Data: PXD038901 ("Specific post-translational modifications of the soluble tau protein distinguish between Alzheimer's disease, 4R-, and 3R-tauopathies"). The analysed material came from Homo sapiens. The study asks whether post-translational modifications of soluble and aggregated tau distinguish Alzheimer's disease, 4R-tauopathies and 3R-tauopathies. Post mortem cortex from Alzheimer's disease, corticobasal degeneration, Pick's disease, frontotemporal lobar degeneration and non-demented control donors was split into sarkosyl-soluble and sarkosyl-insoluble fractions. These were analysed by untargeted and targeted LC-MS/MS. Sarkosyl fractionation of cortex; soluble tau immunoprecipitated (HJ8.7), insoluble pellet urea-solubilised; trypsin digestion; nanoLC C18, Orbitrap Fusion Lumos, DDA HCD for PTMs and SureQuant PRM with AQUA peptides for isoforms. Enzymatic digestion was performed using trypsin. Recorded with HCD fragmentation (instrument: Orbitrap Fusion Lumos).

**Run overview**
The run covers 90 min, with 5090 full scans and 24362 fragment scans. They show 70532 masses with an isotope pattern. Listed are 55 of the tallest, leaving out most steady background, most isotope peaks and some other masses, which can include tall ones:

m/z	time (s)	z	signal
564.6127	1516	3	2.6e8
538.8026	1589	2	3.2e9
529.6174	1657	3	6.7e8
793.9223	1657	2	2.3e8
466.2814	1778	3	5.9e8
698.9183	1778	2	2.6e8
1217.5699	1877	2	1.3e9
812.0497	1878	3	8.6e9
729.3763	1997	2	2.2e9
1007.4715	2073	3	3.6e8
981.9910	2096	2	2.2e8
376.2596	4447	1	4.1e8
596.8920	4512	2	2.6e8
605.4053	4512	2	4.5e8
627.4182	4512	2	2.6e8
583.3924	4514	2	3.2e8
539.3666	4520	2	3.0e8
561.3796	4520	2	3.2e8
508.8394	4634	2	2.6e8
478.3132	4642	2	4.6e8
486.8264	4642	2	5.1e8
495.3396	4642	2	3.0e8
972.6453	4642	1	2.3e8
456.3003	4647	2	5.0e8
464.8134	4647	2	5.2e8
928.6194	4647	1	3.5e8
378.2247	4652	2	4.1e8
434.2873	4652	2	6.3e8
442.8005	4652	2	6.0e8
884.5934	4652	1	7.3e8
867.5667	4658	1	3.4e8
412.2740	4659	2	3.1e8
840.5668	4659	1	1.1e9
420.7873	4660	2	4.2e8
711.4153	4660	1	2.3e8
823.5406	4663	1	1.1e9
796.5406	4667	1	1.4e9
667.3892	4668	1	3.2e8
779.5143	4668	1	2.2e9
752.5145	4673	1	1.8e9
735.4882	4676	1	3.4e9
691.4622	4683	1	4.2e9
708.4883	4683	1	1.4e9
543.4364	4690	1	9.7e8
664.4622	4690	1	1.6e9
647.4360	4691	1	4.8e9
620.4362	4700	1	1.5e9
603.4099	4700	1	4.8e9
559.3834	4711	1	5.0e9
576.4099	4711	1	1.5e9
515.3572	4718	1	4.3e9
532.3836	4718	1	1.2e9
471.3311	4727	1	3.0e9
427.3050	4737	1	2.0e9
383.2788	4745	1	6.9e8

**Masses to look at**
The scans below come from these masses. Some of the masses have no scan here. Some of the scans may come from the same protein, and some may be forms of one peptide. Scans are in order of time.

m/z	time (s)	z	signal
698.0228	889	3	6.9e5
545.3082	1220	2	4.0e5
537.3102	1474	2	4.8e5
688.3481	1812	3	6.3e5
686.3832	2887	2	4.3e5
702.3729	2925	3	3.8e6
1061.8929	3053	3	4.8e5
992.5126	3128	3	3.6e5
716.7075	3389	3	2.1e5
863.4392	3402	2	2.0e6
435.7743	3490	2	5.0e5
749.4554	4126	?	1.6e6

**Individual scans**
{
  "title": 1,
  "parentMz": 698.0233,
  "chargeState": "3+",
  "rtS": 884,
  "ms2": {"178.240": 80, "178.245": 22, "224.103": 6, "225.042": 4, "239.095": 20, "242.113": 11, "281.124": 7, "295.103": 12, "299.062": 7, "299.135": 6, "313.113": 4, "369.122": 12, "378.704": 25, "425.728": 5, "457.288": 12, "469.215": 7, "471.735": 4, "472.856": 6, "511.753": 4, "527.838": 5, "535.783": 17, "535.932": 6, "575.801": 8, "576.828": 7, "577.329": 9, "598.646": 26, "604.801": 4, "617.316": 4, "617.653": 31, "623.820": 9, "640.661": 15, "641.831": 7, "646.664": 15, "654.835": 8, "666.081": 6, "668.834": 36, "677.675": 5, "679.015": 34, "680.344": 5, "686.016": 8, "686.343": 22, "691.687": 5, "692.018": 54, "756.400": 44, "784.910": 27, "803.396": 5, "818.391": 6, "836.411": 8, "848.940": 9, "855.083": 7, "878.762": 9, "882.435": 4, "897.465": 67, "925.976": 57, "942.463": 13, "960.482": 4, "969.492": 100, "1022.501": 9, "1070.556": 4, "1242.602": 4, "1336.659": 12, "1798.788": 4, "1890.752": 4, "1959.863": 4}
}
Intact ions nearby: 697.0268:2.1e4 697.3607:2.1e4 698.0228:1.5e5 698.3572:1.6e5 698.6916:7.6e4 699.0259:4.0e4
Proposed sequence: no reliable match

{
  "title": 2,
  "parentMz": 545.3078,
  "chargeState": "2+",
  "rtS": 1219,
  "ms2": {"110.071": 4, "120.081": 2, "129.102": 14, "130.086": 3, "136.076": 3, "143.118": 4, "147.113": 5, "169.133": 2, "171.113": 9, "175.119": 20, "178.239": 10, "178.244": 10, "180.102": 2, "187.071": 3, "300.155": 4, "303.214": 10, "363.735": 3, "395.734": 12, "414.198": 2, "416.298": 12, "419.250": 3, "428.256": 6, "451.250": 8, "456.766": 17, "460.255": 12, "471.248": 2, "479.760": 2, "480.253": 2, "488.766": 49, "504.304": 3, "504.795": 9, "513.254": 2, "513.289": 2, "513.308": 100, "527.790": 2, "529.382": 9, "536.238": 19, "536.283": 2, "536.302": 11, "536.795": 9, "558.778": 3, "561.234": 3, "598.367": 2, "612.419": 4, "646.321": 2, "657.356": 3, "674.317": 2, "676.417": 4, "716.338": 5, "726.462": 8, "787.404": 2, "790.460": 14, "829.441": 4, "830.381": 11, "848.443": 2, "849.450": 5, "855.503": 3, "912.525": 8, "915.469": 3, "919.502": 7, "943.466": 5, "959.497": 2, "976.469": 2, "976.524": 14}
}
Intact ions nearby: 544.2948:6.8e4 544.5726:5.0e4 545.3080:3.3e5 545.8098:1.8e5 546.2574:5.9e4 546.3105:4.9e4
Proposed sequence: LGENM(+15.99)ILKR, probability 99%
Source protein: Elongation factor Ts, mitochondrial (TSFM, P43897)
Matched peaks:
143.118,a2
171.113,b2
175.119,y1
187.071,int GE
300.155,b3
303.214,y2
363.735,y6-CH4SO 2+
395.734,y6 2+
414.198,b4
416.298,y3
428.256,y7-CH4SO 2+
451.250,y7-H2O 2+
456.766,y8-CH4SO 2+
460.255,y7 2+
479.760,y8-H2O 2+
480.253,y8-NH3 2+
488.766,y8 2+
513.308,prec-CH4SO 2+
529.382,y4
536.302,prec-H2O 2+
536.795,prec-NH3 2+
561.234,b5
612.419,y5-CH4SO
646.321,a6
674.317,b6
676.417,y5
726.462,y6-CH4SO
787.404,b7
790.460,y6
855.503,y7-CH4SO
912.525,y8-CH4SO
919.502,y7
959.497,y8-NH3
976.524,y8

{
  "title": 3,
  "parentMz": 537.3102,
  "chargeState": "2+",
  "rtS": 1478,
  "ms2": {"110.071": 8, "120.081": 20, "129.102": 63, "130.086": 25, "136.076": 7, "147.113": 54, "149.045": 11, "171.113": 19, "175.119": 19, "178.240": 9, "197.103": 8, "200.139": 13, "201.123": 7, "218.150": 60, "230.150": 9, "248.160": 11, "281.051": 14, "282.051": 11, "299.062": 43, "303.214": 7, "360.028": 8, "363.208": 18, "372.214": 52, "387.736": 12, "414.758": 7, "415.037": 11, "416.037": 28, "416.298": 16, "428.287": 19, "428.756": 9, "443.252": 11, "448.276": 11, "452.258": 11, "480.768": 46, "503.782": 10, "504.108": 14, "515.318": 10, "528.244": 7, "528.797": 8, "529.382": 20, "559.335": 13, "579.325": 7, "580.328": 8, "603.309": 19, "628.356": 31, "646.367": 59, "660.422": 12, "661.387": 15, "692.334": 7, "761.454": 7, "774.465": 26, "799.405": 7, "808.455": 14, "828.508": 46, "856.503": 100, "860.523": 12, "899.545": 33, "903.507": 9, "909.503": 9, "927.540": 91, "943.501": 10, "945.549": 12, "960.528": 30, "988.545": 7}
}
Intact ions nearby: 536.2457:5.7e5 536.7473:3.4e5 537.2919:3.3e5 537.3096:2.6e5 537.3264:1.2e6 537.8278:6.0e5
Compared with scan 2, this peptide measures about 16.00 Da lighter. The peaks in common include that scan's b2, y1, y2, y3 and y4. Shifted by that mass, divided by the ion's charge: scan 2's y5 to 660.422, y6 to 774.465, y6 2+ to 387.736, y7 to 903.507, y7 2+ to 452.258.
Proposed sequence: LGENMILKR, probability 99%
Source protein: Elongation factor Ts, mitochondrial (TSFM, P43897)
Matched peaks:
171.113,b2
175.119,y1
303.214,y2
387.736,y6 2+
416.298,y3
443.252,y7-H2O 2+
452.258,y7 2+
480.768,y8 2+
528.797,prec-NH3 2+
529.382,y4
660.422,y5
774.465,y6
903.507,y7
943.501,y8-NH3
960.528,y8
Further peaks fit a co-eluting peptide: GRVFVSPLAK (2+, m/z 537.33): y1 147.113, y2 218.150, y4 428.287, y5 515.318, b5 559.335, b6 646.367, y7 761.454, b8 856.503, y8 860.523, b9 927.540

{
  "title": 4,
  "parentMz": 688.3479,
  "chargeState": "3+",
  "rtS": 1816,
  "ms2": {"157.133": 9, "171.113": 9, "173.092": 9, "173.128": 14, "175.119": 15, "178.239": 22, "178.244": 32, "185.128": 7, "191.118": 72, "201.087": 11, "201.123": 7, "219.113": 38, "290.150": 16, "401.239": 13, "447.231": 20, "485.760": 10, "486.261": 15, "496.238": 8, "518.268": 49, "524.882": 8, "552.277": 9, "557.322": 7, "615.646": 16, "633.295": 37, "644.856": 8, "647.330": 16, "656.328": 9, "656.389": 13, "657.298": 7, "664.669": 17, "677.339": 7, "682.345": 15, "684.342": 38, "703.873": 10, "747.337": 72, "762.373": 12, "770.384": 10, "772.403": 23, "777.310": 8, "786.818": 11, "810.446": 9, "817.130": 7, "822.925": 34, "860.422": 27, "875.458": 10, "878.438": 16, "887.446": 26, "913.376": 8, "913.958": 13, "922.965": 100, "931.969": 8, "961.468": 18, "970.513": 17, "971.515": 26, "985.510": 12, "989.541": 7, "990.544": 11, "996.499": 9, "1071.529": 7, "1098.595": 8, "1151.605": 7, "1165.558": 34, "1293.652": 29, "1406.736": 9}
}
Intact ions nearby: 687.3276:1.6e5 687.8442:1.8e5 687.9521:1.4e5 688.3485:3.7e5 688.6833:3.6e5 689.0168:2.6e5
Proposed sequence: AFAETHIKGFTLNDAANSR, probability 99%
Source protein: Leucine-rich PPR motif-containing protein, mitochondrial (LRPPRC, P42704)
Matched peaks:
173.092,int AE-CO
175.119,y1
191.118,a2
201.087,int AE
219.113,b2
290.150,b3
447.231,y4
518.268,y5
615.646,y17 3+
633.295,y6
647.330,y12 2+
657.298,b6
664.669,y18 3+
682.345,prec-H2O 3+
703.873,y13 2+
747.337,y7
770.384,b7
772.403,y14 2+
822.925,y15 2+
860.422,y8
878.438,y16-H2O 2+
887.446,y16 2+
913.958,y17-H2O 2+
922.965,y17 2+
961.468,y9
996.499,y18 2+
1165.558,y11
1293.652,y12
1406.736,y13

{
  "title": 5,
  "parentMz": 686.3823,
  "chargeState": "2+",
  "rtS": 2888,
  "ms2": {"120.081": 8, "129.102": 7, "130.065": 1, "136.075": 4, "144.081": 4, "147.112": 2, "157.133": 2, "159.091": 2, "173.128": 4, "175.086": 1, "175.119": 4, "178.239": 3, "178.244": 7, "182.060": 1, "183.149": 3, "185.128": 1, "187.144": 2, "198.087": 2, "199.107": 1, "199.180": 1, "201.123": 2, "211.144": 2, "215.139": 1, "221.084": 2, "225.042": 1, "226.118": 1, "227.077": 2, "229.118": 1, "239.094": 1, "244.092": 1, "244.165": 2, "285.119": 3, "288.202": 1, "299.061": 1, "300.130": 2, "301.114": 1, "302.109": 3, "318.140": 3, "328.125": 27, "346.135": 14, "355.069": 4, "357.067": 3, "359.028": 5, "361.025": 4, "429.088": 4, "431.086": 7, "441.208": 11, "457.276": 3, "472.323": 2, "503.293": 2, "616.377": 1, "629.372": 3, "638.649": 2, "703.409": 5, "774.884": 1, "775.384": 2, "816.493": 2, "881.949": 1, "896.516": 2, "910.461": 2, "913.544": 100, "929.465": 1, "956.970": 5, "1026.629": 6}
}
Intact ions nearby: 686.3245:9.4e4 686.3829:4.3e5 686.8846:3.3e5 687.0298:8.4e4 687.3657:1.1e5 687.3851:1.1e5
Proposed sequence: (+43.01)-SNTLPISLQSIR, probability 90%
Source protein: Leucine-rich PPR motif-containing protein, mitochondrial (LRPPRC, P42704)
Matched peaks:
173.128,int IS-CO
175.119,y1
183.149,int LP-CO
187.144,int TL-CO
201.123,int IS
211.144,int LP
215.139,int TL
227.077,b2-H2O
288.202,y2
318.140,a3
328.125,b3-H2O
346.135,b3
441.208,b4-H2O
457.276,y8 2+
503.293,y4
616.377,y5
703.409,y6
816.493,y7
896.516,y8-NH3
913.544,y8
1026.629,y9

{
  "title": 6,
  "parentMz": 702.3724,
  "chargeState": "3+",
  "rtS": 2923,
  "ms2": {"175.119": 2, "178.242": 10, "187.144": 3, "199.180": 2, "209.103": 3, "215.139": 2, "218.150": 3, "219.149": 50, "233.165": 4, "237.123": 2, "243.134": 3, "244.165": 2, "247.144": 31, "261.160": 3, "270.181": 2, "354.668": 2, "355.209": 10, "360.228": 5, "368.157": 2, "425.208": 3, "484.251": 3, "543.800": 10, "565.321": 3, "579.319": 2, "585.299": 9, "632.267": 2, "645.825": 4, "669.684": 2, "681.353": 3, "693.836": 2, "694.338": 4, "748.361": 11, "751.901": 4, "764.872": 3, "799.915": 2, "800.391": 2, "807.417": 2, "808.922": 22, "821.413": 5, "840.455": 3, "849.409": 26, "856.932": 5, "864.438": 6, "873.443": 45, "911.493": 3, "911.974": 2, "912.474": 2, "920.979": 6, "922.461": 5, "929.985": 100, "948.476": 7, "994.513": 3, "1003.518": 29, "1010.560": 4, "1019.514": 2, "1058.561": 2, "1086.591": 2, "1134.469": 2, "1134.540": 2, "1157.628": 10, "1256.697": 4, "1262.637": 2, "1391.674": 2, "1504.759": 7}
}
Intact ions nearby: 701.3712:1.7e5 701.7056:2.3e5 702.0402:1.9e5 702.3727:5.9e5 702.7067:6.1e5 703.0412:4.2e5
Proposed sequence: VFLENVIRDAVTYTEHAK, probability 99%
Source protein: Histone H4 (H4C1, P62805)
Matched peaks:
209.103,int HA
215.139,int LE-CO
218.150,y2
219.149,a2
233.165,int FL-CO
243.134,int LE
247.144,b2
261.160,int FL
355.209,y3
360.228,b3
368.157,int TEH
425.208,y7 2+
484.251,y4
543.800,b9 2+
579.319,b10 2+
585.299,y5
645.825,y11 2+
748.361,y6
751.901,y13 2+
799.915,y14-H2O 2+
808.922,y14 2+
849.409,y7
864.438,y15-H2O 2+
873.443,y15 2+
920.979,y16-H2O 2+
929.985,y16 2+
948.476,y8
994.513,y17-H2O 2+
1003.518,y17 2+
1019.514,y9
1086.591,b9
1134.540,y10
1157.628,b10
1256.697,b11

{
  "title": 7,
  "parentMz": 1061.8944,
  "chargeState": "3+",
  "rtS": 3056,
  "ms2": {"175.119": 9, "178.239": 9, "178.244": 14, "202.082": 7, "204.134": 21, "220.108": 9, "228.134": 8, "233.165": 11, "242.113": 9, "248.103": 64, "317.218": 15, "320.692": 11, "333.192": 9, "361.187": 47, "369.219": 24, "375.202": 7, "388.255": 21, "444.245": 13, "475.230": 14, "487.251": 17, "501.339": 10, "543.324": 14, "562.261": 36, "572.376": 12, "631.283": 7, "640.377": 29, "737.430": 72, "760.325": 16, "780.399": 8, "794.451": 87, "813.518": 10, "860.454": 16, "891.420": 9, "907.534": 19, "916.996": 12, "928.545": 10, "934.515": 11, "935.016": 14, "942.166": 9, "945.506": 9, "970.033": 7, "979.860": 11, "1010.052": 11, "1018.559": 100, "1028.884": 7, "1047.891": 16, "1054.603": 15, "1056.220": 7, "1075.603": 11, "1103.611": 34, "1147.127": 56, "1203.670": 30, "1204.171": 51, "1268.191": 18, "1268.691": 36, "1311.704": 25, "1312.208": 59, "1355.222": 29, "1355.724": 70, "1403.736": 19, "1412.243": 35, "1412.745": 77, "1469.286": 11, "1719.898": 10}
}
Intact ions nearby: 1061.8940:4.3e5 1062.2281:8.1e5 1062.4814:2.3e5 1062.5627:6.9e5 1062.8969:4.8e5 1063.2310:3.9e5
Proposed sequence: (+43.01)-GFLNSSELSGLPAGPDREGSLKDQLALAIGK, probability 90%
Source protein: Elongation factor Ts, mitochondrial (TSFM, P43897)
Matched peaks:
202.082,int NS
204.134,y2
220.108,a2
228.134,int LN
248.103,b2
317.218,y3
333.192,a3
361.187,b3
375.202,int FLN
388.255,y4
444.245,int SLKD
475.230,b4
501.339,y5
562.261,b5
572.376,y6
631.283,b6-H2O
760.325,b7-H2O
813.518,y8
891.420,b8
928.545,y9
934.515,y18 2+
935.016,y18 2+ iso1
970.033,y19 2+
1010.052,y20-NH3 2+
1018.559,y20 2+
1056.220,prec-NH3 3+
1103.611,y22 2+
1147.127,y23 2+
1203.670,y24 2+
1204.171,y24 2+ iso1
1268.191,y25 2+
1268.691,y25 2+ iso1
1311.704,y26 2+
1312.208,y26 2+ iso1
1355.222,y27 2+
1355.724,y27 2+ iso1
1403.736,y28-NH3 2+
1412.243,y28 2+
1412.745,y28 2+ iso1

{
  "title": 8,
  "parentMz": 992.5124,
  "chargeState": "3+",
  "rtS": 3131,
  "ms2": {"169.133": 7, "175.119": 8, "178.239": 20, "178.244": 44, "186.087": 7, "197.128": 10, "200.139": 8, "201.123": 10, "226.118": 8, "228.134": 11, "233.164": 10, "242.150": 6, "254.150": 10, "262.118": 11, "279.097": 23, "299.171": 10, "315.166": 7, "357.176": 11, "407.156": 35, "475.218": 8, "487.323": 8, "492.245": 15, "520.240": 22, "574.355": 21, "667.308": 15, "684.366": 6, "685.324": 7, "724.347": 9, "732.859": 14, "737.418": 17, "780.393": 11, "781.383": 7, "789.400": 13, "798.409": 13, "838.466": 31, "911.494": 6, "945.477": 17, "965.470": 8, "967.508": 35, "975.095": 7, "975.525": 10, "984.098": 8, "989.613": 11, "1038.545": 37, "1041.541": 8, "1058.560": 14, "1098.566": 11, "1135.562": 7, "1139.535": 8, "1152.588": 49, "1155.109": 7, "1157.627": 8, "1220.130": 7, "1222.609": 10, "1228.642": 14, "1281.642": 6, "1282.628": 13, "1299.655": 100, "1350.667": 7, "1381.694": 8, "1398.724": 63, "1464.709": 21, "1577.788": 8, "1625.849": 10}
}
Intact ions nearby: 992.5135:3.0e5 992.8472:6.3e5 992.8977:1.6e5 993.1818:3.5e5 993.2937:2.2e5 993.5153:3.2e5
Proposed sequence: GAYDIFLNAKEQNIVFNAETYSNLIK, probability 99%
Source protein: Leucine-rich PPR motif-containing protein, mitochondrial (LRPPRC, P42704)
Matched peaks:
186.087,int NA
200.139,int AK
228.134,int LN
262.118,int FN
279.097,int YD
299.171,int LNA
315.166,int SNL
407.156,b4
487.323,y4
492.245,a5
520.240,b5
574.355,y5
667.308,b6
724.347,b13-NH3 2+
732.859,b13 2+
737.418,y6
780.393,b7
789.400,b14 2+
838.466,y7
965.470,b9
967.508,y8
1038.545,y9
1041.541,y18 2+
1098.566,y19 2+
1135.562,y10-NH3
1152.588,y10
1155.109,y20 2+
1220.130,y21-NH3 2+
1222.609,b11
1228.642,y21 2+
1281.642,y11-H2O
1282.628,y11-NH3
1299.655,y11
1350.667,b12
1381.694,y12-NH3
1398.724,y12
1464.709,b13
1577.788,b14
1625.849,y14

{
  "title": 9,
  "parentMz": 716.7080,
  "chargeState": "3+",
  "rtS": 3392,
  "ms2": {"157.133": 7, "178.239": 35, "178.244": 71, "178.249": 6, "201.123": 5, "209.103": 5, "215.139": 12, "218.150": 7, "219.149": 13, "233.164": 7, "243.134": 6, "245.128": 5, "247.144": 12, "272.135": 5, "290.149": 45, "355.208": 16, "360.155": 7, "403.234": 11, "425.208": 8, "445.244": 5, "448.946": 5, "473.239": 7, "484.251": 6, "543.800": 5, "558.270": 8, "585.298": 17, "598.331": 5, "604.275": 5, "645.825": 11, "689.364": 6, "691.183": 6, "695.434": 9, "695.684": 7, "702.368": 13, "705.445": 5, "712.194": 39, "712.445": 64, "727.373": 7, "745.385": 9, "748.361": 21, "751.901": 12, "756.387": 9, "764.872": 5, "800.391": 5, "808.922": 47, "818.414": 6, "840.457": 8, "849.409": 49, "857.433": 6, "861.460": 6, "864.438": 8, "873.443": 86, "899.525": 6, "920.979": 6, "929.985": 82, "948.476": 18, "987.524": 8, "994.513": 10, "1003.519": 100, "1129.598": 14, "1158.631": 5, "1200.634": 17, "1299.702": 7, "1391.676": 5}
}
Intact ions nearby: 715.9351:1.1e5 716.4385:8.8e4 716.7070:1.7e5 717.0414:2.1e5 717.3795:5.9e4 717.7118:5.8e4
Compared with scan 6, this peptide measures about 43.01 Da heavier. Recurring here: that scan's y7 2+, y8, y11 2+, y13 2+, y14 2+, y15 2+, y16 2+ and y17 2+. Shifted by that mass: scan 6's b2 to 290.149, b3 to 403.234, b9 to 1129.598, b10 to 1200.634, b11 to 1299.702.
Proposed sequence: (+43.01)-VFLENVIRDAVTYTEHAK, probability 75%
Source protein: Histone H4 (H4C1, P62805), if the peptide is right
Matched peaks:
201.123,y2-NH3
209.103,int HA
215.139,int LE-CO
218.150,y2
243.134,int LE
272.135,int RD
290.149,b2
355.208,y3
403.234,b3
425.208,y7 2+
484.251,y4
585.298,y5
645.825,y11 2+
702.368,y12 2+
727.373,b6-H2O
745.385,b6
748.361,y6
751.901,y13 2+
808.922,y14 2+
840.457,b7-H2O
849.409,y7
864.438,y15-H2O 2+
873.443,y15 2+
920.979,y16-H2O 2+
929.985,y16 2+
948.476,y8
994.513,y17-H2O 2+
1003.519,y17 2+
1129.598,b9
1200.634,b10
1299.702,b11

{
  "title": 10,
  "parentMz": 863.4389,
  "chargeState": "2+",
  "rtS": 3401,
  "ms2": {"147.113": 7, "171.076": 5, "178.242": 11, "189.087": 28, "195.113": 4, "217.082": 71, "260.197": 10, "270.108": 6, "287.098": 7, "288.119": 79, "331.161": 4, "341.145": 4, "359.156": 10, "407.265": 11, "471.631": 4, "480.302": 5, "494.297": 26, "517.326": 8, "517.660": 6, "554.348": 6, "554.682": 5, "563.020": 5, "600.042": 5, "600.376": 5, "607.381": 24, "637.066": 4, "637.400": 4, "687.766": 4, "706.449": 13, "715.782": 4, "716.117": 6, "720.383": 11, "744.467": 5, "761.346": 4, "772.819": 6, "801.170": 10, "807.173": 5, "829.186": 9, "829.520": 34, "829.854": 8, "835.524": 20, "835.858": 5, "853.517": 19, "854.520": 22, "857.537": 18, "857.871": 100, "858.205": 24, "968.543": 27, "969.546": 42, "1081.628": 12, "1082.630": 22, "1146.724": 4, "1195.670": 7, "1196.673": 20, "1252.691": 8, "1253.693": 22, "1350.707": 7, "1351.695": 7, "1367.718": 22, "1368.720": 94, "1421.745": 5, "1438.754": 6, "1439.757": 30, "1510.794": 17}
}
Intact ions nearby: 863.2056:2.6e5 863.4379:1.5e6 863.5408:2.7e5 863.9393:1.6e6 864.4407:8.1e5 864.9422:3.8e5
Proposed sequence: SEAAN(+0.98)GNLDFVLSFLK, probability 85%; else SEAANGN(+0.98)LDFVLSFLK, probability 10%
Same sequence; the site is what is uncertain.
Source protein: Leucine-rich PPR motif-containing protein, mitochondrial (LRPPRC, P42704)
Matched peaks for the leading candidate:
147.113,y1
189.087,a2
217.082,b2
260.197,y2
270.108,b3-H2O
287.098,int N(+0.98)GN
288.119,b3
331.161,a4
341.145,b4-H2O
359.156,b4
407.265,y3
494.297,y4
607.381,y5
706.449,y6
853.517,y7
968.543,y8
1081.628,y9
1195.670,y10
1252.691,y11
1367.718,y12
1438.754,y13

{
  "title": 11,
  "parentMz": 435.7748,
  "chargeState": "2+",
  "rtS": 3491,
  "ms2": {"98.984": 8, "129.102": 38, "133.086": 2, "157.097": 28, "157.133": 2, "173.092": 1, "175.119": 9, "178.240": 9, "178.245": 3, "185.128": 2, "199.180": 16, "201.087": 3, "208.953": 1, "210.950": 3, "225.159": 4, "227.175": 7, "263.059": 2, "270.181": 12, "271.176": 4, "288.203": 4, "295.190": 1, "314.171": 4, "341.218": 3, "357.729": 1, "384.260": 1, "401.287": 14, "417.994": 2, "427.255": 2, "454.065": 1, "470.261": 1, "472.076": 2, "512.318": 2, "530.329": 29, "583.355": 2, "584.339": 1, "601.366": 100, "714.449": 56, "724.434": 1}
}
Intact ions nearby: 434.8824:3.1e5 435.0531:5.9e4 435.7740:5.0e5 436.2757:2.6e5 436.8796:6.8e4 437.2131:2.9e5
Proposed sequence: (+43.01)-LLAEILR, probability 90%
Source protein: Leucine-rich PPR motif-containing protein, mitochondrial (LRPPRC, P42704) (or a close relative)
Matched peaks:
129.102,a1
157.097,b1
157.133,int LA-CO
173.092,int AE-CO
175.119,y1
185.128,int LA
199.180,int IL-CO
201.087,int AE
227.175,int IL
270.181,b2
271.176,y2-NH3
288.203,y2
314.171,int LAE
341.218,b3
357.729,y6 2+
384.260,y3-NH3
401.287,y3
427.255,int LAEI
470.261,b4
512.318,y4-H2O
530.329,y4
584.339,y5-NH3
601.366,y5
714.449,y6

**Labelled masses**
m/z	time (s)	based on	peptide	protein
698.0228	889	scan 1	not assigned	-
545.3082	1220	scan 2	LGENM(+15.99)ILKR	TSFM
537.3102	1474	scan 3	LGENMILKR	TSFM
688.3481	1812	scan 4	AFAETHIKGFTLNDAANSR	LRPPRC
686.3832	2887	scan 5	(+43.01)-SNTLPISLQSIR	LRPPRC
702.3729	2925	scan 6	VFLENVIRDAVTYTEHAK	H4C1
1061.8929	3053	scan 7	(+43.01)-GFLNSSELSGLPAGPDREGSLKDQLALAIGK	TSFM
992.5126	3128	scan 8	GAYDIFLNAKEQNIVFNAETYSNLIK	LRPPRC
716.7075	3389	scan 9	(+43.01)-VFLENVIRDAVTYTEHAK (uncertain)	H4C1, if the peptide is right
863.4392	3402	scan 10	SEAAN(+0.98)GNLDFVLSFLK (site uncertain)	LRPPRC
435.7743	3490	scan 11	(+43.01)-LLAEILR	LRPPRC (or a close relative)
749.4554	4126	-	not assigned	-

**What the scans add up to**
- Scans 2, 3 and 7: 2 peptides of Elongation factor Ts, mitochondrial (TSFM, P43897). These scans cover residues 162-201 of its 325 residues.
- Scans 4, 5, 8, 10 and 11: 5 peptides of Leucine-rich PPR motif-containing protein, mitochondrial (LRPPRC, P42704). These scans cover residues 514-541, 995-1001, 1050-1075 and 1091-1109 of its 1394 residues. 1 of the peptides could also come from a close relative.